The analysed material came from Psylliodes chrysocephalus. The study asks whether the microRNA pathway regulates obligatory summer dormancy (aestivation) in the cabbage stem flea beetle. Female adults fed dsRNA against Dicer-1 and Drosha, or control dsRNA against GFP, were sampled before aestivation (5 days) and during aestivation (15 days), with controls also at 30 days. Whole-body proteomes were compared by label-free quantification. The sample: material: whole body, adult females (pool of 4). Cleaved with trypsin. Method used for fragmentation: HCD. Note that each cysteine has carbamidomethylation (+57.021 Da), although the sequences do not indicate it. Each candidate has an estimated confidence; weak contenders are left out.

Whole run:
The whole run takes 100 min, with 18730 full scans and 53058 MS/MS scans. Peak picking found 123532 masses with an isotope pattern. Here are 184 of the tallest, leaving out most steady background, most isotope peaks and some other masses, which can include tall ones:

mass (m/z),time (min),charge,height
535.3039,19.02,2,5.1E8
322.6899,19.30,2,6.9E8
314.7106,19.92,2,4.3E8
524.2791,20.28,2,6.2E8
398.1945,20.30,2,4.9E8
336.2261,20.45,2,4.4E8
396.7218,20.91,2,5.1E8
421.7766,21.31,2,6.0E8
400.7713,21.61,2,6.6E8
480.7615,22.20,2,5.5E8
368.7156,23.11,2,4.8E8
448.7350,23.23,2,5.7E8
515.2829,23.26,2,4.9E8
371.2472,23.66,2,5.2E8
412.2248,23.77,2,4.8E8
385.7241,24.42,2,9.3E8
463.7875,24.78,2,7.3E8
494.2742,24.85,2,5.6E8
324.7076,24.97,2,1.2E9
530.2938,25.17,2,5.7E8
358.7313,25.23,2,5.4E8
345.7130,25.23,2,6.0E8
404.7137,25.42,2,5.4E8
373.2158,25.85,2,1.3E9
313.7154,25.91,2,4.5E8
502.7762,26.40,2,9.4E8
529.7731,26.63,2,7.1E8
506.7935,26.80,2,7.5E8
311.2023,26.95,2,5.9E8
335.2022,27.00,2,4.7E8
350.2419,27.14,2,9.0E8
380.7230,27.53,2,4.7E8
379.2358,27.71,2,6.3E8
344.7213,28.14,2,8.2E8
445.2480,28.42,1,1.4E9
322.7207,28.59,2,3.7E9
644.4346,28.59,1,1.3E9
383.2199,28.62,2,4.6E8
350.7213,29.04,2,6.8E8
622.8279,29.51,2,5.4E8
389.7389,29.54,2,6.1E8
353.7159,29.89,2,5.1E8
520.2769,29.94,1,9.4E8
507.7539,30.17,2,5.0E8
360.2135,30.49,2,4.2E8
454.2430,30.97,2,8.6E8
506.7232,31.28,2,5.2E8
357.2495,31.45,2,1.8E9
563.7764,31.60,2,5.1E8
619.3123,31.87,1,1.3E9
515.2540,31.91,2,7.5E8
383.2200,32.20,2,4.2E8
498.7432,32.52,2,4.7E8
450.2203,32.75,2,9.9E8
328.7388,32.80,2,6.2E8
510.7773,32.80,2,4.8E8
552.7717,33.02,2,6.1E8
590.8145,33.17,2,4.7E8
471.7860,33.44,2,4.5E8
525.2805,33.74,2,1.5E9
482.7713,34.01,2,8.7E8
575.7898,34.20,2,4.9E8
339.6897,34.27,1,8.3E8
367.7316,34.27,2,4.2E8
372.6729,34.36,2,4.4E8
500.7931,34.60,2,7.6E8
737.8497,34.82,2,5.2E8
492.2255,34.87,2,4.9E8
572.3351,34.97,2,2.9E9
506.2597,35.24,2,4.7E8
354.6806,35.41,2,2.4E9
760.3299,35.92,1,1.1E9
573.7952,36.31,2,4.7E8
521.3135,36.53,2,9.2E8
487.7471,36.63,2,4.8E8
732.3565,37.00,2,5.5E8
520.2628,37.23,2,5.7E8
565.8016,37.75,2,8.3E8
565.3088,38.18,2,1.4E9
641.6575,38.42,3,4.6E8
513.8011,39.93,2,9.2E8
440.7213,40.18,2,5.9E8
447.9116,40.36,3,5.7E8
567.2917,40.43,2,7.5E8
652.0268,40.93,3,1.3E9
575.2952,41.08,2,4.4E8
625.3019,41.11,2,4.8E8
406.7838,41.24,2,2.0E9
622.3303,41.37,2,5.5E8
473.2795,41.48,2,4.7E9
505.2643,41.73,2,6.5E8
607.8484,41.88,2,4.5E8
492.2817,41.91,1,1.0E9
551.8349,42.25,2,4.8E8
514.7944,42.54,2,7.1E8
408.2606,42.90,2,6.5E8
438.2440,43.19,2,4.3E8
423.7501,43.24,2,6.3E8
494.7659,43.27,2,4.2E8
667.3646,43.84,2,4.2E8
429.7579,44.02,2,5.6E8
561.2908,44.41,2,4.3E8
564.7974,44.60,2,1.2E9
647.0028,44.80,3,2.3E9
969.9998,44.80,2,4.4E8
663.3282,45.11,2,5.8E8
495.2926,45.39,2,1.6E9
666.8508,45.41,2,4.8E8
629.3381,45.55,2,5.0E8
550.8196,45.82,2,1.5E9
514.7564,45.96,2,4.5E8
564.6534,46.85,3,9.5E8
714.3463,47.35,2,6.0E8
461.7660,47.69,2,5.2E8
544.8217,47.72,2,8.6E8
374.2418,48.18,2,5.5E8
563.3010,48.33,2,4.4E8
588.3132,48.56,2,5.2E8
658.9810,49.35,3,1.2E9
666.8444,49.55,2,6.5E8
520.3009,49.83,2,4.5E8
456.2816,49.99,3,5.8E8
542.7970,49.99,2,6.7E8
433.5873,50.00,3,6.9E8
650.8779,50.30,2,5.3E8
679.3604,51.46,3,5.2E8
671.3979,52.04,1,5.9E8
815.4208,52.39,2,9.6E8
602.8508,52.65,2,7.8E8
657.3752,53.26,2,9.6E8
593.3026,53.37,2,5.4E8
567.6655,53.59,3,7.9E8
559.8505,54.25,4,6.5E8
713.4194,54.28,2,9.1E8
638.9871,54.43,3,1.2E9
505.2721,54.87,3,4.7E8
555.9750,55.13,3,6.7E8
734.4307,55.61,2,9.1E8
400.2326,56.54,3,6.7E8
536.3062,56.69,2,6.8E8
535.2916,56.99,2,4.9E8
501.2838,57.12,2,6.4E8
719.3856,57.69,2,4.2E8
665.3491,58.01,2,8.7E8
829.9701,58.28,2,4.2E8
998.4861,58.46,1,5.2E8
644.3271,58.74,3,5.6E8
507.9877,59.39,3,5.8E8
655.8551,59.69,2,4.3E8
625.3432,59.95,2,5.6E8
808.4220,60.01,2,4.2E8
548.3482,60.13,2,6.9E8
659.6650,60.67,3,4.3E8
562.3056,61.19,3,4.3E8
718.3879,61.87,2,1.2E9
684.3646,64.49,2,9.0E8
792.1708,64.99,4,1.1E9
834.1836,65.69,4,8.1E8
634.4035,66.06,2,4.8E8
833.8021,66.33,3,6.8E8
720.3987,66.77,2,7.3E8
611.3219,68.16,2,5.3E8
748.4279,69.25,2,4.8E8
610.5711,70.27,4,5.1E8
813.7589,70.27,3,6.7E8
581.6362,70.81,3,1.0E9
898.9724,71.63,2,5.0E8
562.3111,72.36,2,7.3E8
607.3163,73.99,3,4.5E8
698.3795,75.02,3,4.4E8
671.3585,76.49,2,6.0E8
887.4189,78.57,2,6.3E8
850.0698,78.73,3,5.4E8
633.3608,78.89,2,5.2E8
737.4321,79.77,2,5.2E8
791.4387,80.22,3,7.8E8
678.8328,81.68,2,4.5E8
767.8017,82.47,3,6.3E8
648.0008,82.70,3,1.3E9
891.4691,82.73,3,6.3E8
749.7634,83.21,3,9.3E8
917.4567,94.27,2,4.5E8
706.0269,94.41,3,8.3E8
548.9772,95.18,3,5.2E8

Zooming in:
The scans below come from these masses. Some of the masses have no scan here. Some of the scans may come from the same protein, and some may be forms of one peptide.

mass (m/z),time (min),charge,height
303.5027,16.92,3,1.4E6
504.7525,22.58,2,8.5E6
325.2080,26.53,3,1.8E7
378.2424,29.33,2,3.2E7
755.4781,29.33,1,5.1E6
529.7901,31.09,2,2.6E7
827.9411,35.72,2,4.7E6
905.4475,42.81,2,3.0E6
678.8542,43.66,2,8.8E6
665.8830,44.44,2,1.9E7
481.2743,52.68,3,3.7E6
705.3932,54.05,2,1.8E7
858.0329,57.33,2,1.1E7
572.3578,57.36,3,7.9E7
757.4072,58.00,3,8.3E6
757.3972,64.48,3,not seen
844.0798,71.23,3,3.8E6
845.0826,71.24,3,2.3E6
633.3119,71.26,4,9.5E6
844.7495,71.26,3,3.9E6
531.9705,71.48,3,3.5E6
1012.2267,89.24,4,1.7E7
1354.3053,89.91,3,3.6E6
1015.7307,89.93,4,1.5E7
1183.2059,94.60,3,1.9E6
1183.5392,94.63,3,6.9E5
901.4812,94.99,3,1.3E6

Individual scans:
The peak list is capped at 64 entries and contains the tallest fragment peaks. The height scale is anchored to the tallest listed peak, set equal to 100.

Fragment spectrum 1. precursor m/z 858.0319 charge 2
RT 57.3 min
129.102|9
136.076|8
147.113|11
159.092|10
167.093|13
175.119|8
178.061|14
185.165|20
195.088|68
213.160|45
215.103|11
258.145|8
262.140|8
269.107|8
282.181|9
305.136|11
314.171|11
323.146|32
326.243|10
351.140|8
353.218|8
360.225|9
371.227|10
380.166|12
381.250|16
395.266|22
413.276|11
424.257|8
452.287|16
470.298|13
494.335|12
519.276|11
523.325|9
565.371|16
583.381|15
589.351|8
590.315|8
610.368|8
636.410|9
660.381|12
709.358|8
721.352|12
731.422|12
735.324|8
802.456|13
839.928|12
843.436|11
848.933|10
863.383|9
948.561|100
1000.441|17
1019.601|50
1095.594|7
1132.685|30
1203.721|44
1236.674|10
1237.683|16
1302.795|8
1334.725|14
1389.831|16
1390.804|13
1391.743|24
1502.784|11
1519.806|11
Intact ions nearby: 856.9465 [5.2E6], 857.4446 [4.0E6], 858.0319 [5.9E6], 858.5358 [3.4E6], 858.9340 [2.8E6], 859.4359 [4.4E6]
Ion assignments:
ion	m/z
y1 +K	147.113
y4 +AAA	360.225
y6 +HI	610.368
y9 +PQL	948.561
y10 +A	1019.601
y11 +L	1132.685
y12 +A	1203.721
y13 +V	1302.795
y14 +S	1389.831
b2 +VL	213.160
b3 +I	326.243
b4 +S	413.276
b6 +VA	583.381
y1-H2O	129.102
b4-H2O	395.266
b5-H2O	494.335
b6-H2O	565.371
a2	185.165
internal SVA	258.145
internal LAP	282.181
internal ALAP	353.218
internal ISVA	371.227
internal PQLHIA	660.381
Sequences that fit:
#1 VLISVALAPQLHIAAAK, probability 0.99
Source protein: Trifunctional purine biosynthetic protein adenosine-3 (PSYICH_LOCUS6474, A0A9P0CQ12)
Another precursor seems to contribute: GHQGPAAFLIMASGLDK (2+), giving b2 195.088, y2 262.140, b3 323.146, b4 380.166, y5 519.276, y6 590.315, y7 721.352, y12 1236.674

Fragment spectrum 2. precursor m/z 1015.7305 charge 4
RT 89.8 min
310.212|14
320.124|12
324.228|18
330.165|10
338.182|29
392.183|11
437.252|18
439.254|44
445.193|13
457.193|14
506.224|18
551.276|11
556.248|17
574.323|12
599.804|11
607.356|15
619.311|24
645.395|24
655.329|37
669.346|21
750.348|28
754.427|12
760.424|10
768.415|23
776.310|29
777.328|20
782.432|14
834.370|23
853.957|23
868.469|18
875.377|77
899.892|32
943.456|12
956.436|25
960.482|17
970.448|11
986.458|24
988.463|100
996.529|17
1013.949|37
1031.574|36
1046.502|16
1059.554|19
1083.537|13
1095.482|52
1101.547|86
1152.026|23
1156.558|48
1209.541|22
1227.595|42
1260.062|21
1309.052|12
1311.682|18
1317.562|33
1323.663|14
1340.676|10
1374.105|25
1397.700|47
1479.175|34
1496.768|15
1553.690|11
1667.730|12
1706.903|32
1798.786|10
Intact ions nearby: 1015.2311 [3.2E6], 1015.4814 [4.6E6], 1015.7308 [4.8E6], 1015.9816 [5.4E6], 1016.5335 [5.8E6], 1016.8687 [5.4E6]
Ion assignments:
ion	m/z
y5	645.395
y6 +D	760.424
y7²⁺ +L	437.252
y9 +GT	1031.574
y13	1553.690
y14 +N	1667.730
y14²⁺	834.370
y15 +M	1798.786
y15²⁺	899.892
y16²⁺ +I	956.436
y17²⁺ +D	1013.949
y18²⁺ +Y	1095.482
y19²⁺ +L	1152.026
y20²⁺ +D	1209.541
b3 +FGD	320.124
b7	776.310
b8 +V	875.377
b9 +I	988.463
b10 +L	1101.547
b9-H2O	970.448
b10-H2O	1083.537
internal TEV	330.165
internal DLY	392.183
internal PETE	457.193
internal PETEVI	669.346
Sequences that fit:
#1 FGDPETEVILP(+15.99)LLDSDLYDIMNSCCDGTLDKQEIK, probability 0.90
Source protein: Trifunctional purine biosynthetic protein adenosine-3 (PSYICH_LOCUS6474, A0A9P0CQ12)

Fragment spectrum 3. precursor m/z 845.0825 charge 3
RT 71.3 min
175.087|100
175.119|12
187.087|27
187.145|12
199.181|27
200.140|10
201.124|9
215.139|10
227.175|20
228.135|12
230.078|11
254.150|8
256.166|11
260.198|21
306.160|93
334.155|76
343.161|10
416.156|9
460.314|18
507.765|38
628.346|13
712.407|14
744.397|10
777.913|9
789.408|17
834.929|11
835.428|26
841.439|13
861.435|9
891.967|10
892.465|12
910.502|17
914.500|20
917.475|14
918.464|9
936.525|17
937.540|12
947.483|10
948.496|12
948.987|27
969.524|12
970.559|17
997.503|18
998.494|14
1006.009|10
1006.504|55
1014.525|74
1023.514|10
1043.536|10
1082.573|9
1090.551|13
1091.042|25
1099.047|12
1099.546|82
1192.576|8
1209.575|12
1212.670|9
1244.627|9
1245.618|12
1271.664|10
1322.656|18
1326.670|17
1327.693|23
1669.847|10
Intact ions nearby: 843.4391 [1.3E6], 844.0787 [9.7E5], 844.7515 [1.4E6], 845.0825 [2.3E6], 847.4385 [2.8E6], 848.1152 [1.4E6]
Ion assignments:
ion	m/z
y2 +LK	260.198
y3²⁺ +I	187.145
y4 +S	460.314
y6 +HD	712.407
y7 +E	841.439
y8 +K	969.524
y11 +DEI	1326.670
y13²⁺ +N(+0.98)I	777.913
y14 +D	1669.847
y14²⁺	835.428
y15²⁺ +L	891.967
y16²⁺ +N	948.987
y17²⁺ +D	1006.504
y18²⁺ +W	1099.546
y19²⁺ +W	1192.576
b2 +FW	334.155
y17-H2O²⁺	997.503
y18-H2O²⁺	1090.551
y18-NH3²⁺	1091.042
a2	306.160
internal IL-CO	199.181
internal NL-CO	200.140
internal SI	201.124
internal IL	227.175
internal NL	228.135
internal DN	230.078
internal DNL	343.161
internal WDN	416.156
y15²⁺ isotope	892.465
Sequences that fit:
#1 FWWDNLDN(+0.98)IDEIKEHDSILK via the M+2 peak, probability 0.70
#2 FWWDNLDNIDEIKEHDSILK via the M+3 peak, probability 0.20
Either deamidation, or the instrument picked a heavier isotope.
Source protein: isopentenyl-diphosphate Delta-isomerase (PSYICH_LOCUS7914, A0A9P0CYU7)

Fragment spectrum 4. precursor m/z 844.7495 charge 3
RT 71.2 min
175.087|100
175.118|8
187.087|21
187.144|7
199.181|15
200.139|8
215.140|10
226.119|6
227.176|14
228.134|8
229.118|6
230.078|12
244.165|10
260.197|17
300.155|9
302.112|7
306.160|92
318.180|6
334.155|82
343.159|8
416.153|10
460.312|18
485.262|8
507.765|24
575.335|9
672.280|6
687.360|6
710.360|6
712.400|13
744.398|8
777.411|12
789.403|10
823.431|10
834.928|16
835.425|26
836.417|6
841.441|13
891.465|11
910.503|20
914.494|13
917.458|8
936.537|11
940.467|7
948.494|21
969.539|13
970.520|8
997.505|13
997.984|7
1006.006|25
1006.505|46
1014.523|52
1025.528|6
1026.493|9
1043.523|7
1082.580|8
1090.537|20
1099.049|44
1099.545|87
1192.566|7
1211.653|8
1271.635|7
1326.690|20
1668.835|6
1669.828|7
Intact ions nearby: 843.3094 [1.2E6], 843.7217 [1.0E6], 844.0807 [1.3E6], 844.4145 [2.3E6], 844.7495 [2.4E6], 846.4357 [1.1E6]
Ion assignments:
ion	m/z
y2 +LK	260.197
y3²⁺ +I	187.144
y4 +S	460.312
y5 +D	575.335
y6 +H	712.400
y7 +E	841.441
y8 +K	969.539
y10 +EI	1211.653
y11 +D	1326.690
y13²⁺ +NI	777.411
y14 +D	1668.835
y14²⁺	834.928
y15²⁺ +L	891.465
y16²⁺ +N	948.494
y17²⁺ +D	1006.006
y18²⁺ +W	1099.049
b2 +FW	334.155
b19²⁺	1192.566
y7-H2O	823.431
y17-NH3²⁺	997.505
y18-NH3²⁺	1090.537
a2	306.160
internal IL-CO	199.181
internal NL-CO	200.139
internal IL	227.176
internal NL	228.134
internal LD	229.118
internal DN	230.078
internal WD	302.112
internal DNL	343.159
internal WDN	416.153
y14²⁺ isotope	835.425
y17²⁺ isotope	1006.505
y18²⁺ isotope	1099.545
y14 isotope	1669.828
Sequences that fit:
#1 FWWDNLDNIDEIKEHDSILK via the M+2 peak, probability 0.99
Source protein: isopentenyl-diphosphate Delta-isomerase (PSYICH_LOCUS7914, A0A9P0CYU7)

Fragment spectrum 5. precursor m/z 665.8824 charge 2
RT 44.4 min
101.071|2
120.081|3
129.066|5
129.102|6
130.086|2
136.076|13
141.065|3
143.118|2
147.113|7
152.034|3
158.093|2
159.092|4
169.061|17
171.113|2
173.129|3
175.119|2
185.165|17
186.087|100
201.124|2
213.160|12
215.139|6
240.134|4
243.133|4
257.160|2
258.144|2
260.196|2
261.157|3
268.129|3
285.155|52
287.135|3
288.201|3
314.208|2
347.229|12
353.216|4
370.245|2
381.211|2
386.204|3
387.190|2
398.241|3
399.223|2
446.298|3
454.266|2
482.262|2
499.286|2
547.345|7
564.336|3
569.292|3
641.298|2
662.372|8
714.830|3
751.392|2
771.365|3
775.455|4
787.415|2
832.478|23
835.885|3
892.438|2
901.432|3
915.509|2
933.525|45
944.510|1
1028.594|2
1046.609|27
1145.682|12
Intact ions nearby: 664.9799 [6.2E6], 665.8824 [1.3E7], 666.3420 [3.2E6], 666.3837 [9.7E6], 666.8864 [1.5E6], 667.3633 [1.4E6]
Ion assignments:
ion	m/z
y1 +K	147.113
y2 +L	260.196
y3 +S	347.229
y4 +V	446.298
y5 +T	547.345
y6 +D	662.372
y7 +I	775.455
y8 +G	832.478
y9 +T	933.525
y10 +I	1046.609
y11 +V	1145.682
b2 +GQ	186.087
b3 +V	285.155
b4 +I	398.241
b5 +T	499.286
y1-H2O	129.102
y1-NH3	130.086
y9-H2O	915.509
y10-H2O	1028.594
y11-H2O²⁺	564.336
b2-NH3	169.061
b3-NH3	268.129
b4-NH3	381.211
b5-NH3	482.262
a2	158.093
a3	257.160
a4	370.245
internal GI-CO	143.118
internal GI	171.113
internal TV-CO	173.129
internal VI-CO	185.165
internal TV	201.124
internal VI	213.160
internal IT	215.139
internal VIT	314.208
internal TGID	387.190
imm Q	101.071
Sequences that fit:
#1 GQVITGIDTVSLK, probability 0.99
Source protein: Trifunctional purine biosynthetic protein adenosine-3 (PSYICH_LOCUS6474, A0A9P0CQ12)

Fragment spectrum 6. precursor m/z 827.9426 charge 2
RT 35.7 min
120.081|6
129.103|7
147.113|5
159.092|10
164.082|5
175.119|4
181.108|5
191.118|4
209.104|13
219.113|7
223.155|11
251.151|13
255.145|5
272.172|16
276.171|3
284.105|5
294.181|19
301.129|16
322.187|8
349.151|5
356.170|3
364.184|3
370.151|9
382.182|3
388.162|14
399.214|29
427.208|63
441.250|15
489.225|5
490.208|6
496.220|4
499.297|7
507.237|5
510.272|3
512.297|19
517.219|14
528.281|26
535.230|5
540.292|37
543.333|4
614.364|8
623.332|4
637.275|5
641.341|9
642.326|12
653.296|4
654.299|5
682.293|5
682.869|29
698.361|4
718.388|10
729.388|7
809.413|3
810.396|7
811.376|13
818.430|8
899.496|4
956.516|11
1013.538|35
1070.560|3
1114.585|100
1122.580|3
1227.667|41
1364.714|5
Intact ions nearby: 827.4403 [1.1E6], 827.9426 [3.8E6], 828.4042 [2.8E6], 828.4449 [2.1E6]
Ion assignments:
ion	m/z
y1 +R	175.119
y2 +P	272.172
y4 +NI	499.297
y6 +TE	729.388
y8 +GL	899.496
y9 +G	956.516
y10 +G	1013.538
y11 +T	1114.585
y12 +I	1227.667
y13²⁺ +H	682.869
y14²⁺ +A	718.388
b2 +AF	219.113
b4 +AH	427.208
b5 +I	540.292
b6 +T	641.341
b7 +G	698.361
y2-NH3	255.145
y8-H2O²⁺	441.250
b6-H2O	623.332
a2	191.118
a4	399.214
a5	512.297
parent-H2O²⁺	818.430
internal AH-CO	181.108
internal AH	209.104
internal HI-CO	223.155
internal HI	251.151
internal AHI	322.187
internal FAH	356.170
imm F	120.081
Sequences that fit:
#1 AFAHITGGGLTENIPR via the M+1 peak, probability 0.99
Source protein: Trifunctional purine biosynthetic protein adenosine-3 (PSYICH_LOCUS6474, A0A9P0CQ12)

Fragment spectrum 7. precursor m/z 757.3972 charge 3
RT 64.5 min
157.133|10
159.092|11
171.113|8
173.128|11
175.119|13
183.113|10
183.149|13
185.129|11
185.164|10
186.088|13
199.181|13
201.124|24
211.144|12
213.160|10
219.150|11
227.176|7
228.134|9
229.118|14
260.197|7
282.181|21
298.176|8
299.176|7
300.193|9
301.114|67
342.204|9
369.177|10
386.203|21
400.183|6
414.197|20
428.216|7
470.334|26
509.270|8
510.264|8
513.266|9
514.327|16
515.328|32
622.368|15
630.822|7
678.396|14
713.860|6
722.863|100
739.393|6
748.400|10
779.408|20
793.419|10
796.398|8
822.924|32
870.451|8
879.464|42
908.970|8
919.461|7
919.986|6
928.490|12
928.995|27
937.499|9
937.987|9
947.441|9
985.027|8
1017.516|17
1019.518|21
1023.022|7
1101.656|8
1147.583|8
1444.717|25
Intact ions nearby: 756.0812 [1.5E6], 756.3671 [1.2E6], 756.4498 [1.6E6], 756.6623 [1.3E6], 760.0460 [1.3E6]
Ion assignments:
ion	m/z
y1 +R	175.119
y6	678.396
y7 +N(+0.98)	793.419
y9 +HS	1017.516
y12²⁺ +SGV	630.822
y14 +PS	1444.717
y14²⁺	722.863
y15²⁺ +L	779.408
y16²⁺ +S	822.924
y17²⁺ +I	879.464
y18²⁺ +V	928.995
b2 +AN	186.088
b3 +D	301.114
b4 +I	414.197
b5 +V	513.266
b15²⁺	739.393
y14-H2O²⁺	713.860
y17-H2O²⁺	870.451
y18-H2O²⁺	919.986
a4	386.203
internal IS-CO	173.128
internal IS-H2O	183.113
internal LP-CO	183.149
internal IV-CO	185.164
internal IS	201.124
internal LP	211.144
internal IV	213.160
internal DI	229.118
internal VIS-H2O	282.181
internal SLP	298.176
internal VIS	300.193
internal PSSGV	428.216
Sequences that fit:
#1 ANDIVISLPSSGVHSN(+0.98)GFSLVR, probability 0.90
Source protein: Trifunctional purine biosynthetic protein adenosine-3 (PSYICH_LOCUS6474, A0A9P0CQ12)

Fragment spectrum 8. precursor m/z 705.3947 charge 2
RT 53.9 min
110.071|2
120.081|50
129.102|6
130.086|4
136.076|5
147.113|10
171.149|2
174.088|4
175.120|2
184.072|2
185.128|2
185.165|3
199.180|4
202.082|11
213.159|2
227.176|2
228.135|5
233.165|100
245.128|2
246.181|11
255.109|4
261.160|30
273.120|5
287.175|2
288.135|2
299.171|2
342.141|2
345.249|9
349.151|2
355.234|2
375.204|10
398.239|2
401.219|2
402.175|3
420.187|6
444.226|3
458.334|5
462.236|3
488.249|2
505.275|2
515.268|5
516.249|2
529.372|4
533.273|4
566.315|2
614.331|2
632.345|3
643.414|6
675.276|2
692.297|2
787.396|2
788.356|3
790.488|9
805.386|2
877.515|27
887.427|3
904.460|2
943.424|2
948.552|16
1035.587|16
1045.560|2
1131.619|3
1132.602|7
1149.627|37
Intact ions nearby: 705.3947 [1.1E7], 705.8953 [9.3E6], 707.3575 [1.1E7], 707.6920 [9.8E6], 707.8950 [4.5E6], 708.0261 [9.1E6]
Ion assignments:
ion	m/z
y1 +K	147.113
y2 +V	246.181
y3 +V	345.249
y4 +L	458.334
y5 +A	529.372
y6 +N	643.414
y7 +F	790.488
y8 +S	877.515
y9 +A	948.552
y10 +S	1035.587
y11 +N	1149.627
b2 +FI	261.160
b3 +N	375.204
b4 +S	462.236
b5 +A	533.273
y1-H2O	129.102
y1-NH3	130.086
y11-H2O	1131.619
y11-NH3	1132.602
y11-H2O²⁺	566.315
b4-H2O	444.226
b5-NH3	516.249
a2	233.165
a5	505.275
internal NS-CO	174.088
internal NS-H2O	184.072
internal AL	185.128
internal LV-CO	185.165
internal NS	202.082
internal LV	213.159
internal IN	228.135
internal NSA-H2O	255.109
internal NSA	273.120
internal NAL	299.171
internal SFN	349.151
internal NALV	398.239
internal ASFN	420.187
imm F	120.081
Sequences that fit:
#1 FINSASFNALVVK, probability 0.99
Source protein: Trifunctional purine biosynthetic protein adenosine-3 (PSYICH_LOCUS6474, A0A9P0CQ12)

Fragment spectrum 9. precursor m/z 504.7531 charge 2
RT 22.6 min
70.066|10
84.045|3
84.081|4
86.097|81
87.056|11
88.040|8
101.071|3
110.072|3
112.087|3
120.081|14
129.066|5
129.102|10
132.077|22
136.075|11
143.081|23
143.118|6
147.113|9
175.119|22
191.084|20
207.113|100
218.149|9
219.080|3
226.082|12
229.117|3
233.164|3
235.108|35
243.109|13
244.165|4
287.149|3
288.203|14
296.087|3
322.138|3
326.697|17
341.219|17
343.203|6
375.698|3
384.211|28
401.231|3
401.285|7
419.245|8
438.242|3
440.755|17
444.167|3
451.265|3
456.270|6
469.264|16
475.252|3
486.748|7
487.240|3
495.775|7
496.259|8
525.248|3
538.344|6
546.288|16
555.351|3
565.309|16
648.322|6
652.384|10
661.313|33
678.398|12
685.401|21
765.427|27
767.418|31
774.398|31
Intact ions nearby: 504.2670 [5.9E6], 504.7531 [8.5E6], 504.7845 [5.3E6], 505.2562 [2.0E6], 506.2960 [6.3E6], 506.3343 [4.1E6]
Ion assignments:
ion	m/z
y1 +K	147.113
y2 +A	218.149
y4 +QE	475.252
y5 +A	546.288
y6 +D	661.313
y7 +I	774.398
b2 +SF	235.108
y1-H2O	129.102
a2	207.113
imm E-H2O	84.045
imm K-NH3	84.081
imm L/I	86.097
imm D	88.040
imm Q	101.071
imm F	120.081
Sequences that fit:
#1 SFIDAQEAK, probability 0.99
Source protein: Trifunctional purine biosynthetic protein adenosine-3 (PSYICH_LOCUS6474, A0A9P0CQ12)

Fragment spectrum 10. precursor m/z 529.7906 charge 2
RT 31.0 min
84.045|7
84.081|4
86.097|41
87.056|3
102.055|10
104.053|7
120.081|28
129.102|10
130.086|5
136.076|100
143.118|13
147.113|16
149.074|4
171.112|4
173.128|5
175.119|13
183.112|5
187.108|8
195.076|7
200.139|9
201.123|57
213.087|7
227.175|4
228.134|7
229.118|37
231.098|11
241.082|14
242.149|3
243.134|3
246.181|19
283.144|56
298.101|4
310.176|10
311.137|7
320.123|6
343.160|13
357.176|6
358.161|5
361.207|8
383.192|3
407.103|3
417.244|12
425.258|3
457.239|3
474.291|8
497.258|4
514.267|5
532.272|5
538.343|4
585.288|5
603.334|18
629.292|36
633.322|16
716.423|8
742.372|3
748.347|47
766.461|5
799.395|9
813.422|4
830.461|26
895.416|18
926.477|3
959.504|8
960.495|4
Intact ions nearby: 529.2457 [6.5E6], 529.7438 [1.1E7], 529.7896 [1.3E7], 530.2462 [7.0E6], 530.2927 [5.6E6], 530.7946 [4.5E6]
Ion assignments:
ion	m/z
y1 +K	147.113
y2 +V	246.181
y3 +D	361.207
y4 +L	474.291
y5 +E	603.334
y6 +I	716.423
y7 +N	830.461
y8 +E	959.504
b2 +VE	229.118
b3 +N	343.160
b5 +IE	585.288
y1-H2O	129.102
y1-NH3	130.086
a2	201.123
internal ENI	357.176
internal ELD	358.161
imm E-H2O	84.045
imm K-NH3	84.081
imm L/I	86.097
imm N	87.056
imm E	102.055
Sequences that fit:
#1 VENIELDVK, probability 0.99
Source protein: Trifunctional purine biosynthetic protein adenosine-3 (PSYICH_LOCUS6474, A0A9P0CQ12)
Another precursor seems to contribute: YFDTDLER (2+), giving y1 175.119, b2 311.137, y3 417.244, y4 532.272, y5 633.322, y6 748.347, y7 895.416

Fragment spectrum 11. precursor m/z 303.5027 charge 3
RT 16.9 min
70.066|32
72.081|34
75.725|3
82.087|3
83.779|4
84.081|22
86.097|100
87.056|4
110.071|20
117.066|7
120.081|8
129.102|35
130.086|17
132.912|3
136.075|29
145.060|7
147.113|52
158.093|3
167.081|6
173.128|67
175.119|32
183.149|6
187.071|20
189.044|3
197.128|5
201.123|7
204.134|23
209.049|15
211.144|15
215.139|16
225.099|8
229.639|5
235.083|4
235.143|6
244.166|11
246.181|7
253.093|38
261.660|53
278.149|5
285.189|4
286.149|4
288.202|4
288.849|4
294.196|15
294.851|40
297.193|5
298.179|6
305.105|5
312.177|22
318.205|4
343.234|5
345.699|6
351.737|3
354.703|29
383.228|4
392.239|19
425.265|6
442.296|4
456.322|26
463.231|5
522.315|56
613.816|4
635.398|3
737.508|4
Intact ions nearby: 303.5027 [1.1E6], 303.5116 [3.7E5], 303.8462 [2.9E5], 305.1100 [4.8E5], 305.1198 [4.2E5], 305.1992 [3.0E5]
Ion assignments:
ion	m/z
y1 +R	175.119
y2 +H	312.177
y3 +L	425.265
y4 +P	522.315
y4²⁺	261.660
y5 +I	635.398
y5²⁺	318.205
b2 +SG	145.060
y1-NH3	158.093
a2	117.066
imm P	70.066
imm L/I	86.097
imm H	110.071
Sequences that fit:
#1 SGEIPLHR, probability 0.99
Source protein: isopentenyl-diphosphate Delta-isomerase (PSYICH_LOCUS7914, A0A9P0CYU7)

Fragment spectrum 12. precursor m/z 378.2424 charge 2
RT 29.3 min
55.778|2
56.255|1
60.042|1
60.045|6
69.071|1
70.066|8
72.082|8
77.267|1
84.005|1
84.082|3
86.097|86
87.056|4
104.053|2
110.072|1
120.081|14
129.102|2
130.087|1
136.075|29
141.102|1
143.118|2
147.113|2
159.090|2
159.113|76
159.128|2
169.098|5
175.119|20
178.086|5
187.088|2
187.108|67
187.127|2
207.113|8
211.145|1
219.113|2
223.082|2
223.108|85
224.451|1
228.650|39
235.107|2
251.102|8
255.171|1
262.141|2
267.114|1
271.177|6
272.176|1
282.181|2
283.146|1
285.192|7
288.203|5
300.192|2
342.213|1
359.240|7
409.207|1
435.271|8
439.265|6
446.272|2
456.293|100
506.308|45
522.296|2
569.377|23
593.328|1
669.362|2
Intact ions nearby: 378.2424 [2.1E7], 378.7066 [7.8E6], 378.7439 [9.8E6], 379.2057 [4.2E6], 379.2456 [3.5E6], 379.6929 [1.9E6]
Ion assignments:
ion	m/z
y1 +R	175.119
y2 +I	288.203
y3 +A	359.240
y4 +P	456.293
y4²⁺	228.650
y5 +I	569.377
y5²⁺	285.192
b2 +SV	187.108
b3 +I	300.192
y2-NH3	271.177
y3-NH3	342.213
y4-NH3	439.265
b2-H2O	169.098
b3-H2O	282.181
a1	60.045
a2	159.113
internal IP	211.145
imm P	70.066
imm V	72.082
imm L/I	86.097
Sequences that fit:
#1 SVIPAIR, probability 0.98
Source protein: Trifunctional purine biosynthetic protein adenosine-3 (PSYICH_LOCUS6474, A0A9P0CQ12)

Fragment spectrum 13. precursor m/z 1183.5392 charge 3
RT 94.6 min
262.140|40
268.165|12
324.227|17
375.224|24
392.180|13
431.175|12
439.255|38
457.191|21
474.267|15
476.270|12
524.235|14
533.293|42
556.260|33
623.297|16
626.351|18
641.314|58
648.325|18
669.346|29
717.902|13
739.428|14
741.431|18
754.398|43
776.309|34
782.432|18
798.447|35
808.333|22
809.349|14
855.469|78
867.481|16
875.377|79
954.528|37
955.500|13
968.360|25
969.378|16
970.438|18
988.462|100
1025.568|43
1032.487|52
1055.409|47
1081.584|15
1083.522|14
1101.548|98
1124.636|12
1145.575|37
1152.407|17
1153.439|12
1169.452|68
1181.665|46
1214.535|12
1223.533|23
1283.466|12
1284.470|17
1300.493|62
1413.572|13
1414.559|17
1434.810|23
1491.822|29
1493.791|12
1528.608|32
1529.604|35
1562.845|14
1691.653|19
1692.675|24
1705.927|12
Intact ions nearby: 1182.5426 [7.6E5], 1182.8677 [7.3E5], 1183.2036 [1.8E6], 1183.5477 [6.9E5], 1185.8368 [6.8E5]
Ion assignments:
ion	m/z
y2 +DK	262.140
y3 +L	375.224
y4 +T	476.270
y5 +G	533.293
y6 +D	648.325
y9 +SCC	1055.409
y10 +N	1169.452
y11 +M	1300.493
y12 +I	1413.572
y13 +D	1528.608
y14 +Y	1691.653
b7	776.309
b8 +V	875.377
b9 +I	988.462
b10 +L	1101.548
y11-NH3	1283.466
y21-NH3²⁺	1214.535
b9-H2O	970.438
b10-H2O	1083.522
internal ILP	324.227
internal DLY	392.180
internal LDSD	431.175
internal PLLD	439.255
internal PETE	457.191
internal PETEV	556.260
internal PLLDSD	641.314
internal PETEVI	669.346
y11-NH3 isotope	1284.470
y13 isotope	1529.604
Sequences that fit:
#1 FGDPETEVILPLLDSDLYDIMNSCCDGTLDK via the M+3 peak, probability 0.99
Source protein: Trifunctional purine biosynthetic protein adenosine-3 (PSYICH_LOCUS6474, A0A9P0CQ12)

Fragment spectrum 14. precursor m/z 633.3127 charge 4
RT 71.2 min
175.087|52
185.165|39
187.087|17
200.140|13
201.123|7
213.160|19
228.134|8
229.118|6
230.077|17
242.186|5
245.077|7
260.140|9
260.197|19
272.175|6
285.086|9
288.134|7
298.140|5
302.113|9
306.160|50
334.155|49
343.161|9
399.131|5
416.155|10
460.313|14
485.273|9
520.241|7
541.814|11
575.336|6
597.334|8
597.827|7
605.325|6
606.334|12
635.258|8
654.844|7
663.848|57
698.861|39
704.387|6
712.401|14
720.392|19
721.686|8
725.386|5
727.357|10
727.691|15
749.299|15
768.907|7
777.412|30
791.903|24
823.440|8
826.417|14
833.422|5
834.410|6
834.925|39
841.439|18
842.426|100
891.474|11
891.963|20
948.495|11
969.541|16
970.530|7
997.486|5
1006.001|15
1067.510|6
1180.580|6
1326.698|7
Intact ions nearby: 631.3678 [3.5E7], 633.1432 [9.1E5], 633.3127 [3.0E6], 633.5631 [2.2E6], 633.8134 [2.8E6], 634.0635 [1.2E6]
Ion assignments:
ion	m/z
y2 +LK	260.197
y4 +SI	460.313
y5 +D	575.336
y6 +H	712.401
y7 +E	841.439
y8 +K	969.541
y8²⁺	485.273
y9²⁺ +I	541.814
y10²⁺ +E	606.334
y11 +D	1326.698
y11²⁺	663.848
y12²⁺ +I	720.392
y13²⁺ +N	777.412
y14²⁺ +D	834.925
y15²⁺ +L	891.474
y16²⁺ +N	948.495
y17²⁺ +D	1006.001
b2 +FW	334.155
b3 +W	520.241
b4 +D	635.258
b5 +N	749.299
y2-H2O	242.186
y7-H2O	823.440
y10-H2O²⁺	597.334
y10-NH3²⁺	597.827
y11-H2O²⁺	654.844
y13-NH3²⁺	768.907
y14-NH3²⁺	826.417
y17-NH3²⁺	997.486
a2	306.160
internal NL-CO	200.140
internal SI	201.123
internal NL	228.134
internal LD	229.118
internal DN	230.077
internal DE	245.077
internal WD	302.113
internal DNL	343.161
internal WDN	416.155
Sequences that fit:
#1 FWWDNLDNIDEIKEHDSILK, probability 0.99
Source protein: isopentenyl-diphosphate Delta-isomerase (PSYICH_LOCUS7914, A0A9P0CYU7)

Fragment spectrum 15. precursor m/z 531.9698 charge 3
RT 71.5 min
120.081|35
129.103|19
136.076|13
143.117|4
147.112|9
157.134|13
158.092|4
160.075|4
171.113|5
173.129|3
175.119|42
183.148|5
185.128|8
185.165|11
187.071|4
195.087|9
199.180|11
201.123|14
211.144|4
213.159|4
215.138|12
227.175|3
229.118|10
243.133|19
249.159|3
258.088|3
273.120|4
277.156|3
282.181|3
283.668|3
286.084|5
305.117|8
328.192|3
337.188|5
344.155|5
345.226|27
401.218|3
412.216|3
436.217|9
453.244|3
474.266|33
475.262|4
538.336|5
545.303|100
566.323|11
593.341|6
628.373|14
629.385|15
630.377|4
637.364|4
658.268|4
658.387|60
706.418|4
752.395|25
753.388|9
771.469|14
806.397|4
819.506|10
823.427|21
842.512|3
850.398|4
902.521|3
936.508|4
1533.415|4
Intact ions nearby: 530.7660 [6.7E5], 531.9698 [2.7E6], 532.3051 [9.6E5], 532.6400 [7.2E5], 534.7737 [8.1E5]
Ion assignments:
ion	m/z
y1 +R	175.119
y3 +GI	345.226
y4 +E	474.266
y5 +A	545.303
y6 +L	658.387
y7 +L	771.469
y8 +A	842.512
b2 +PL	211.144
b3 +A	282.181
b5 +NG	453.244
b6 +I	566.323
b7 +A	637.364
b8 +D	752.395
b9 +A	823.427
b10 +L	936.508
y1-NH3	158.092
y3-NH3	328.192
b5-NH3	436.217
b9-NH3	806.397
a2	183.148
a6	538.336
internal GI-CO	143.117
internal LA-CO	157.134
internal GI	171.113
internal LA	185.128
internal AD	187.071
internal LL-CO	199.180
internal LL	227.175
Sequences that fit:
#1 PLANGIADALLAEGIR, probability 0.99
Source protein: Trifunctional purine biosynthetic protein adenosine-3 (PSYICH_LOCUS6474, A0A9P0CQ12)

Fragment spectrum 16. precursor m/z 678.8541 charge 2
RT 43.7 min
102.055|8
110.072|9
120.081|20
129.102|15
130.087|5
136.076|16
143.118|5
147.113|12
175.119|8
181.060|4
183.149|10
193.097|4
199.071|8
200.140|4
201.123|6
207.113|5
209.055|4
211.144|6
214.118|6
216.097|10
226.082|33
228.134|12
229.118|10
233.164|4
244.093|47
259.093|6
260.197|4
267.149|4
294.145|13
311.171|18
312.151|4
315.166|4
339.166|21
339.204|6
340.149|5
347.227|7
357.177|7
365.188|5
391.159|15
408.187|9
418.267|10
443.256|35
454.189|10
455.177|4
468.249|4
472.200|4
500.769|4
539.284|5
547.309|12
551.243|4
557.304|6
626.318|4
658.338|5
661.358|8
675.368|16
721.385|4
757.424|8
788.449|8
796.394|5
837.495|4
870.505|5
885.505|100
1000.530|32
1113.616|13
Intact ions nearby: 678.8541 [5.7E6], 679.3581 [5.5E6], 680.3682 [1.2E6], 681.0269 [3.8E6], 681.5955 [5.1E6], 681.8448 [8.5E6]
Ion assignments:
ion	m/z
y1 +K	147.113
y2 +L	260.197
y3 +S	347.227
y4 +A	418.267
y5 +E	547.309
y6 +Q	675.368
y7 +L	788.449
y8 +P	885.505
y8²⁺	443.256
y9 +D	1000.530
y9²⁺	500.769
y10 +L	1113.616
b2 +EN	244.093
b3 +L	357.177
b4 +D	472.200
y1-H2O	129.102
y1-NH3	130.087
y6-NH3	658.338
b2-H2O	226.082
b3-H2O	339.166
b3-NH3	340.149
b4-H2O	454.189
b4-NH3	455.177
b5-H2O	551.243
a1	102.055
a2	216.097
internal PL-CO	183.149
internal NL-CO	200.140
internal SL	201.123
internal PL	211.144
internal NL	228.134
internal LD	229.118
internal PLQ	339.204
internal PLQEA	539.284
internal PLQEAS	626.318
Sequences that fit:
#1 ENLDPLQEASLK, probability 0.99
Source protein: isopentenyl-diphosphate Delta-isomerase (PSYICH_LOCUS7914, A0A9P0CYU7)

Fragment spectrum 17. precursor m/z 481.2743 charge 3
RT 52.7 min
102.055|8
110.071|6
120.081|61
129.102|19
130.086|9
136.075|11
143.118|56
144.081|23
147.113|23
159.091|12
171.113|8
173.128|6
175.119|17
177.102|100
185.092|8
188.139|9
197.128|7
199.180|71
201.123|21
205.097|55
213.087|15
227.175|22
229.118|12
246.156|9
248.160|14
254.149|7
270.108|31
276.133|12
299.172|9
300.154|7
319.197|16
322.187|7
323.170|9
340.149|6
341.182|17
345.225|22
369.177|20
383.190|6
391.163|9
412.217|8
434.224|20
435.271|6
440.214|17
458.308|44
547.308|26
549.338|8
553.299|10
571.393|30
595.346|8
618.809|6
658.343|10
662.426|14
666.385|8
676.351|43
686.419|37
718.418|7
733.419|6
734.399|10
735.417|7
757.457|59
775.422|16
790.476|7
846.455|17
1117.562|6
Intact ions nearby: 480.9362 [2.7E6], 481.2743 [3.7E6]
Ion assignments:
ion	m/z
y1 +K	147.113
y2 +T	248.160
y3 +A	319.197
y4 +D	434.224
y5 +L	547.308
y6 +E	676.351
y7 +V	775.422
y8 +A	846.455
b2 +IL	227.175
b6	595.346
b7 +A	666.385
y1-H2O	129.102
y1-NH3	130.086
y6-H2O	658.343
a2	199.180
internal PDG	270.108
internal AVE	300.154
internal PDGV	369.177
internal LPDG	383.190
internal PDGVA	440.214
imm E	102.055
Sequences that fit:
#1 ILPDGVAVELDATK via the M+1 peak, probability 0.90
Source protein: Trifunctional purine biosynthetic protein adenosine-3 (PSYICH_LOCUS6474, A0A9P0CQ12)

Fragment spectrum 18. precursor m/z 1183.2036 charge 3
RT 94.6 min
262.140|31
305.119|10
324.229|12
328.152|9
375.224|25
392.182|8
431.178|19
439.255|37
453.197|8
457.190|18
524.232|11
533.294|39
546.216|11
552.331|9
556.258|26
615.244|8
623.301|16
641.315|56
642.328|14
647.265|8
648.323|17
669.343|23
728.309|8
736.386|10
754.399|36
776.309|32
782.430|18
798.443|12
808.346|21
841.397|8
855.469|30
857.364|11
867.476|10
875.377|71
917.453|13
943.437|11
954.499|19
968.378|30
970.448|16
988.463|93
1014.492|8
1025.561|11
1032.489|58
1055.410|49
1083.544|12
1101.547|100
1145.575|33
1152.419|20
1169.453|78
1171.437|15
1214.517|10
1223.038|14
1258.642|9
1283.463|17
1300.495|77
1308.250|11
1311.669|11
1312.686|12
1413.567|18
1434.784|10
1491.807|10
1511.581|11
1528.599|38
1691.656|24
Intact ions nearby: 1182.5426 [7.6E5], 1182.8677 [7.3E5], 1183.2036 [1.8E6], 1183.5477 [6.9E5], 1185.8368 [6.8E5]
Ion assignments:
ion	m/z
y2 +DK	262.140
y3 +L	375.224
y5 +GT	533.294
y6 +D	648.323
y7 +C	808.346
y8 +C	968.378
y9 +S	1055.410
y10 +N	1169.453
y11 +M	1300.495
y12 +I	1413.567
y13 +D	1528.599
y14 +Y	1691.656
y21²⁺	1223.038
b5	546.216
b6 +T	647.265
b7 +E	776.309
b8 +V	875.377
b9 +I	988.463
b10 +L	1101.547
b12 +PL	1311.669
y10-NH3	1152.419
y11-NH3	1283.463
y13-NH3	1511.581
y21-NH3²⁺	1214.517
b8-H2O	857.364
b9-H2O	970.448
b10-H2O	1083.544
internal ILP	324.229
internal PET	328.152
internal DLY	392.182
internal LDSD	431.178
internal PLLD	439.255
internal PETE	457.190
internal PETEV	556.258
internal PLLDSD	641.315
internal PETEVI	669.343
Sequences that fit:
#1 FGDPETEVILPLLDSDLYDIMNSCCDGTLDK via the M+2 peak, probability 0.99
Source protein: Trifunctional purine biosynthetic protein adenosine-3 (PSYICH_LOCUS6474, A0A9P0CQ12)

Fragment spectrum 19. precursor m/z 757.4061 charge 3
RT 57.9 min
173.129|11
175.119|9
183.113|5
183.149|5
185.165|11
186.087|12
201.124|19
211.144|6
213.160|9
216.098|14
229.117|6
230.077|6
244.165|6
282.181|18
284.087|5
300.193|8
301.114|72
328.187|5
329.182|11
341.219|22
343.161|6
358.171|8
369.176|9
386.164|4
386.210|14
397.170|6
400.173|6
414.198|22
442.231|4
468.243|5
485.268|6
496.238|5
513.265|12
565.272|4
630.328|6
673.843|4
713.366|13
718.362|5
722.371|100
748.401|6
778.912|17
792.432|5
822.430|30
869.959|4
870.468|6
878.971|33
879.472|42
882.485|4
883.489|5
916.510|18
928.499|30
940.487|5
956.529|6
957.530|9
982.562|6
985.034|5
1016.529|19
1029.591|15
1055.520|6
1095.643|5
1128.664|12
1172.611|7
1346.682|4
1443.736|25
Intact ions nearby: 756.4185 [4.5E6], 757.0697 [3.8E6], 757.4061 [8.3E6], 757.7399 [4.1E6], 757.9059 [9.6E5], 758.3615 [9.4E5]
Ion assignments:
ion	m/z
y1 +R	175.119
y7	792.432
y8 +S	879.472
y9 +H	1016.529
y11 +GV	1172.611
y12²⁺ +S	630.328
y13 +S	1346.682
y13²⁺	673.843
y14 +P	1443.736
y14²⁺	722.371
y15²⁺ +L	778.912
y16²⁺ +S	822.430
y17²⁺ +I	878.971
y18²⁺ +V	928.499
b2 +AN	186.087
b3 +D	301.114
b4 +I	414.198
b5 +V	513.265
y14-H2O²⁺	713.366
y17-H2O²⁺	869.959
b3-NH3	284.087
b4-NH3	397.170
b5-NH3	496.238
internal IS-CO	173.129
internal IS-H2O	183.113
internal LP-CO	183.149
internal IV-CO	185.165
internal IS	201.124
internal LP	211.144
internal IV	213.160
internal DI	229.117
internal ND	230.077
internal VIS-H2O	282.181
internal VIS	300.193
internal DIV	328.187
internal NDI	343.161
internal NDIV	442.231
internal PSSGVH	565.272
y17-H2O²⁺ isotope	870.468
Sequences that fit:
#1 ANDIVISLPSSGVHSNGFSLVR via the M+1 peak, probability 0.99
Source protein: Trifunctional purine biosynthetic protein adenosine-3 (PSYICH_LOCUS6474, A0A9P0CQ12)

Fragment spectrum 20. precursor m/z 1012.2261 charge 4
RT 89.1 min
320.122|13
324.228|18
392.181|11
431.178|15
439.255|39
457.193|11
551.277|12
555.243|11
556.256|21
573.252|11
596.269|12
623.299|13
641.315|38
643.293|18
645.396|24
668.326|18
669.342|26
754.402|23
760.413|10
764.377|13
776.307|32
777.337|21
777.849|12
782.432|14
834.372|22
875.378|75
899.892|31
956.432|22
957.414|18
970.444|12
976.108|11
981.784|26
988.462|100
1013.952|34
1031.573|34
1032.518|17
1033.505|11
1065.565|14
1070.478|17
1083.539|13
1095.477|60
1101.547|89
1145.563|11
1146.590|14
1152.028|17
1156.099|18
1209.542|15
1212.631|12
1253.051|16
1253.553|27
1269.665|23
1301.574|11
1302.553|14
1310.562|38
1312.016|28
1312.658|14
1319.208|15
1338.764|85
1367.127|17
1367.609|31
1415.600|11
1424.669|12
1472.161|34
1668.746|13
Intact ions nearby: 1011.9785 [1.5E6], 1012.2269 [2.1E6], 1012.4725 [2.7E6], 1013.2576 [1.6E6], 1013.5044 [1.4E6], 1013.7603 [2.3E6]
Ion assignments:
ion	m/z
y5	645.396
y6 +D	760.413
y9 +GTL	1031.573
y10 +D	1146.590
y13²⁺ +SCC	777.337
y14²⁺ +N	834.372
y15²⁺ +M	899.892
y16²⁺ +I	956.432
y17²⁺ +D	1013.952
y18²⁺ +Y	1095.477
y19²⁺ +L	1152.028
y20²⁺ +D	1209.542
y21²⁺ +S	1253.051
y22²⁺ +D	1310.562
y23²⁺ +L	1367.127
y25²⁺ +PL	1472.161
y25³⁺	981.784
b3 +FGD	320.122
b7	776.307
b8 +V	875.378
b9 +I	988.462
b10 +L	1101.547
y22-H2O²⁺	1301.574
b9-H2O	970.444
b10-H2O	1083.539
internal ILP	324.228
internal DLY	392.181
internal LDSD	431.178
internal PLLD	439.255
internal PETE	457.193
internal PLLDSD	641.315
internal PETEVI	669.342
y21²⁺ isotope	1253.553
Sequences that fit:
#1 FGDPETEVILPLLDSDLYDIMNSCCDGTLDKQEIK via the M+2 peak, probability 0.99
Source protein: Trifunctional purine biosynthetic protein adenosine-3 (PSYICH_LOCUS6474, A0A9P0CQ12)

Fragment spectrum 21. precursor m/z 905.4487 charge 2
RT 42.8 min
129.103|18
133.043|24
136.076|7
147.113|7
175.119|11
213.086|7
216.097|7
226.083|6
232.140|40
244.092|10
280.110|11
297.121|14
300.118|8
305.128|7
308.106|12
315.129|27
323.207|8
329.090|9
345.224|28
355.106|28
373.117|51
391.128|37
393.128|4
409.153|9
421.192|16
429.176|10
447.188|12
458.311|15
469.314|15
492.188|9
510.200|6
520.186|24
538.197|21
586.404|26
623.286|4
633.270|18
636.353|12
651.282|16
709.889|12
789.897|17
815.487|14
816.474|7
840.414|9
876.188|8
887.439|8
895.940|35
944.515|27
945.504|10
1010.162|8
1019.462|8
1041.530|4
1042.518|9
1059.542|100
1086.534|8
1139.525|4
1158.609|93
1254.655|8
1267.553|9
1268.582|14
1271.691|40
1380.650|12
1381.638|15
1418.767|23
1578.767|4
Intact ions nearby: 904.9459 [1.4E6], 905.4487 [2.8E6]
Ion assignments:
ion	m/z
y1 +R	175.119
y2 +G	232.140
y3 +I	345.224
y4 +I	458.311
y5 +K	586.404
y8 +END	944.515
y9 +D	1059.542
y10 +V	1158.609
y11 +L	1271.691
y11²⁺	636.353
y12 +F	1418.767
y12²⁺	709.889
y13²⁺ +C	789.897
y14²⁺ +T	840.414
b3 +ETC	391.128
b4 +F	538.197
b5 +L	651.282
y9-H2O	1041.530
y9-NH3	1042.518
y11-NH3	1254.655
b2-H2O	213.086
b3-H2O	373.117
b4-H2O	520.186
b5-H2O	633.270
a4	510.200
a5	623.286
parent-H2O²⁺	895.940
internal EN-CO	216.097
internal EN-H2O	226.083
internal EN	244.092
internal CF-CO	280.110
internal CF	308.106
internal TCF	409.153
internal CFL	421.192
imm C(cam)	133.043
Sequences that fit:
#1 ETCFLVDENDKIIGR via the M+1 peak, probability 0.99
Source protein: isopentenyl-diphosphate Delta-isomerase (PSYICH_LOCUS7914, A0A9P0CYU7)

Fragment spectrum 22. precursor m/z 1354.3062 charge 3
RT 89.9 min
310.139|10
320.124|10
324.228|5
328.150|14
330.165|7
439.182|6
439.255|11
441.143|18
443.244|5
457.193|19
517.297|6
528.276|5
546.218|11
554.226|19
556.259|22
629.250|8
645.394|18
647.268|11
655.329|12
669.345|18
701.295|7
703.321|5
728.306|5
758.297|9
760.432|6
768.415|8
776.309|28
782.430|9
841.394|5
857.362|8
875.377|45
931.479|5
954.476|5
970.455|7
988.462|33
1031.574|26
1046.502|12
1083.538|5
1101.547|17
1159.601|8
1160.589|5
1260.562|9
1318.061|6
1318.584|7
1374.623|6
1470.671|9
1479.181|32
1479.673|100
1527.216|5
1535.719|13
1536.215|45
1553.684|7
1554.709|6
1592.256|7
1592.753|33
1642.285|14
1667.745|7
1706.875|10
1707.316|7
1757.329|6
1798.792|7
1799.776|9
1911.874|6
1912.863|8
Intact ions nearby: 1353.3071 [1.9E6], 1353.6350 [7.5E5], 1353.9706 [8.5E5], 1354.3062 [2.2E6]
Ion assignments:
ion	m/z
y4	517.297
y5 +K	645.394
y9	1031.574
y13	1553.684
y14 +N	1667.745
y29²⁺	1707.316
b3 +FGD	320.124
b5 +PE	546.218
b6 +T	647.268
b7 +E	776.309
b8 +V	875.377
b9 +I	988.462
b10 +L	1101.547
b7-H2O	758.297
b8-H2O	857.362
b9-H2O	970.455
b10-H2O	1083.538
internal PET-H2O	310.139
internal ILP	324.228
internal PET	328.150
internal TEV	330.165
internal PLLD	439.255
internal PETE	457.193
internal PETEV	556.259
internal PETEVI	669.345
Sequences that fit:
#1 FGDPETEVILPLLDSDLYDIM(+15.99)NSCCDGTLDKQEIK via the M+1 peak, probability 0.80
#2 FGDPETEVILP(+15.99)LLDSDLYDIMNSCCDGTLDKQEIK via the M+1 peak, probability 0.05
These differ only in where the modification sits.
Source protein: Trifunctional purine biosynthetic protein adenosine-3 (PSYICH_LOCUS6474, A0A9P0CQ12)

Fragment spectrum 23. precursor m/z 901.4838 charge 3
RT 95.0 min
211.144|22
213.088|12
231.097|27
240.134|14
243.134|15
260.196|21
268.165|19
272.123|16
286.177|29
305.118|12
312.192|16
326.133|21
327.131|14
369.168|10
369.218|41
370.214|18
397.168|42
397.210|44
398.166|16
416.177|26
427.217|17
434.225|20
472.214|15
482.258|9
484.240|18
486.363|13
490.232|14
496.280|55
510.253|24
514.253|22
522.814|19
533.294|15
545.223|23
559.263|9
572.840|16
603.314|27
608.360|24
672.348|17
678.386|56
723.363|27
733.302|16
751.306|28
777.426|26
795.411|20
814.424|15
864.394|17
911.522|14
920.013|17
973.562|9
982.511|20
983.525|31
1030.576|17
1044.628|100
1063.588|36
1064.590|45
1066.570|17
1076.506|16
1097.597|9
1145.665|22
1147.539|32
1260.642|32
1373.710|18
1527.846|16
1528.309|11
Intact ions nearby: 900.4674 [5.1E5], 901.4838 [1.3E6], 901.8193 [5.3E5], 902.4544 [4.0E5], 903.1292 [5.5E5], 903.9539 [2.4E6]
Ion assignments:
ion	m/z
y2 +LK	260.196
y4 +LI	486.363
y8	1044.628
y8²⁺	522.814
y9 +T	1145.665
y13	1527.846
y16²⁺ +PTL	920.013
b2 +TE	231.097
b6	751.306
b7 +I	864.394
b2-H2O	213.088
b6-H2O	733.302
internal GPL	268.165
internal IPT	312.192
internal PTLN(+0.98)	427.217
internal PTLN(+0.98)G	484.240
internal PWFQ	559.263
internal PWFQL	672.348
Sequences that fit:
#1 TELDEYIPTLN(+0.98)GPLTPWFQLILK, probability 0.90
Source protein: isopentenyl-diphosphate Delta-isomerase (PSYICH_LOCUS7914, A0A9P0CYU7)

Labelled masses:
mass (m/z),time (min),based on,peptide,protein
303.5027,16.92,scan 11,SGEIPLHR,isopentenyl-diphosphate Delta-isomerase (A0A9P0CYU7)
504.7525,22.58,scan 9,SFIDAQEAK,Trifunctional purine biosynthetic protein adenosine-3 (A0A9P0CQ12)
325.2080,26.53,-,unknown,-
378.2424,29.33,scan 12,SVIPAIR,Trifunctional purine biosynthetic protein adenosine-3 (A0A9P0CQ12)
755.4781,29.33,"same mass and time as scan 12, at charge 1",SVIPAIR,Trifunctional purine biosynthetic protein adenosine-3 (A0A9P0CQ12)
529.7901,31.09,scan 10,VENIELDVK,Trifunctional purine biosynthetic protein adenosine-3 (A0A9P0CQ12)
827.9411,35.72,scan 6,AFAHITGGGLTENIPR via the M+1 peak,Trifunctional purine biosynthetic protein adenosine-3 (A0A9P0CQ12)
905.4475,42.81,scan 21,ETCFLVDENDKIIGR via the M+1 peak,isopentenyl-diphosphate Delta-isomerase (A0A9P0CYU7)
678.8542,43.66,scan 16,ENLDPLQEASLK,isopentenyl-diphosphate Delta-isomerase (A0A9P0CYU7)
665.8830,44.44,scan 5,GQVITGIDTVSLK,Trifunctional purine biosynthetic protein adenosine-3 (A0A9P0CQ12)
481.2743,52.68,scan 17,ILPDGVAVELDATK via the M+1 peak,Trifunctional purine biosynthetic protein adenosine-3 (A0A9P0CQ12)
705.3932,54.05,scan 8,FINSASFNALVVK,Trifunctional purine biosynthetic protein adenosine-3 (A0A9P0CQ12)
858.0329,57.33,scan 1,VLISVALAPQLHIAAAK,Trifunctional purine biosynthetic protein adenosine-3 (A0A9P0CQ12)
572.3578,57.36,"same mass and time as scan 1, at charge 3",VLISVALAPQLHIAAAK,Trifunctional purine biosynthetic protein adenosine-3 (A0A9P0CQ12)
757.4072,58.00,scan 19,ANDIVISLPSSGVHSNGFSLVR via the M+1 peak,Trifunctional purine biosynthetic protein adenosine-3 (A0A9P0CQ12)
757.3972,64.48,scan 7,ANDIVISLPSSGVHSN(+0.98)GFSLVR,Trifunctional purine biosynthetic protein adenosine-3 (A0A9P0CQ12)
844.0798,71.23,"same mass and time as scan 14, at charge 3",FWWDNLDNIDEIKEHDSILK,isopentenyl-diphosphate Delta-isomerase (A0A9P0CYU7)
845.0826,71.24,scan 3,FWWDNLDN(+0.98)IDEIKEHDSILK via the M+2 peak (uncertain),isopentenyl-diphosphate Delta-isomerase (A0A9P0CYU7)
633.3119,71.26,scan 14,FWWDNLDNIDEIKEHDSILK,isopentenyl-diphosphate Delta-isomerase (A0A9P0CYU7)
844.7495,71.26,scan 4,FWWDNLDNIDEIKEHDSILK via the M+2 peak,isopentenyl-diphosphate Delta-isomerase (A0A9P0CYU7)
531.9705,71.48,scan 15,PLANGIADALLAEGIR,Trifunctional purine biosynthetic protein adenosine-3 (A0A9P0CQ12)
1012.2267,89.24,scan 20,FGDPETEVILPLLDSDLYDIMNSCCDGTLDKQEIK via the M+2 peak,Trifunctional purine biosynthetic protein adenosine-3 (A0A9P0CQ12)
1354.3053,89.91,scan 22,FGDPETEVILPLLDSDLYDIM(+15.99)NSCCDGTLDKQEIK via the M+1 peak (site uncertain),Trifunctional purine biosynthetic protein adenosine-3 (A0A9P0CQ12)
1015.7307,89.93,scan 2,FGDPETEVILP(+15.99)LLDSDLYDIMNSCCDGTLDKQEIK,Trifunctional purine biosynthetic protein adenosine-3 (A0A9P0CQ12)
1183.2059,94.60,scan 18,FGDPETEVILPLLDSDLYDIMNSCCDGTLDK via the M+2 peak,Trifunctional purine biosynthetic protein adenosine-3 (A0A9P0CQ12)
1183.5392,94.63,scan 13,FGDPETEVILPLLDSDLYDIMNSCCDGTLDK via the M+3 peak,Trifunctional purine biosynthetic protein adenosine-3 (A0A9P0CQ12)
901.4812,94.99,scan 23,TELDEYIPTLN(+0.98)GPLTPWFQLILK,isopentenyl-diphosphate Delta-isomerase (A0A9P0CYU7)

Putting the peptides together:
- Scans 1, 2, 5, 6, 7, 8, 9, 10, 12, 13, 15, 17, 18, 19, 20 and 22: 12 peptides of Trifunctional purine biosynthetic protein adenosine-3 (PSYICH_LOCUS6474, A0A9P0CQ12). These scans cover residues 45-53, 77-92, 126-134, 136-148, 293-327, 351-363, 387-403, 609-630, 667-673 and 679-708 of its 1004 residues.
- Scans 3, 4, 11, 14, 16, 21 and 23: 5 peptides of isopentenyl-diphosphate Delta-isomerase (PSYICH_LOCUS7914, A0A9P0CYU7). These scans cover residues 25-51, 63-70, 194-216 and 221-240 of its 243 residues.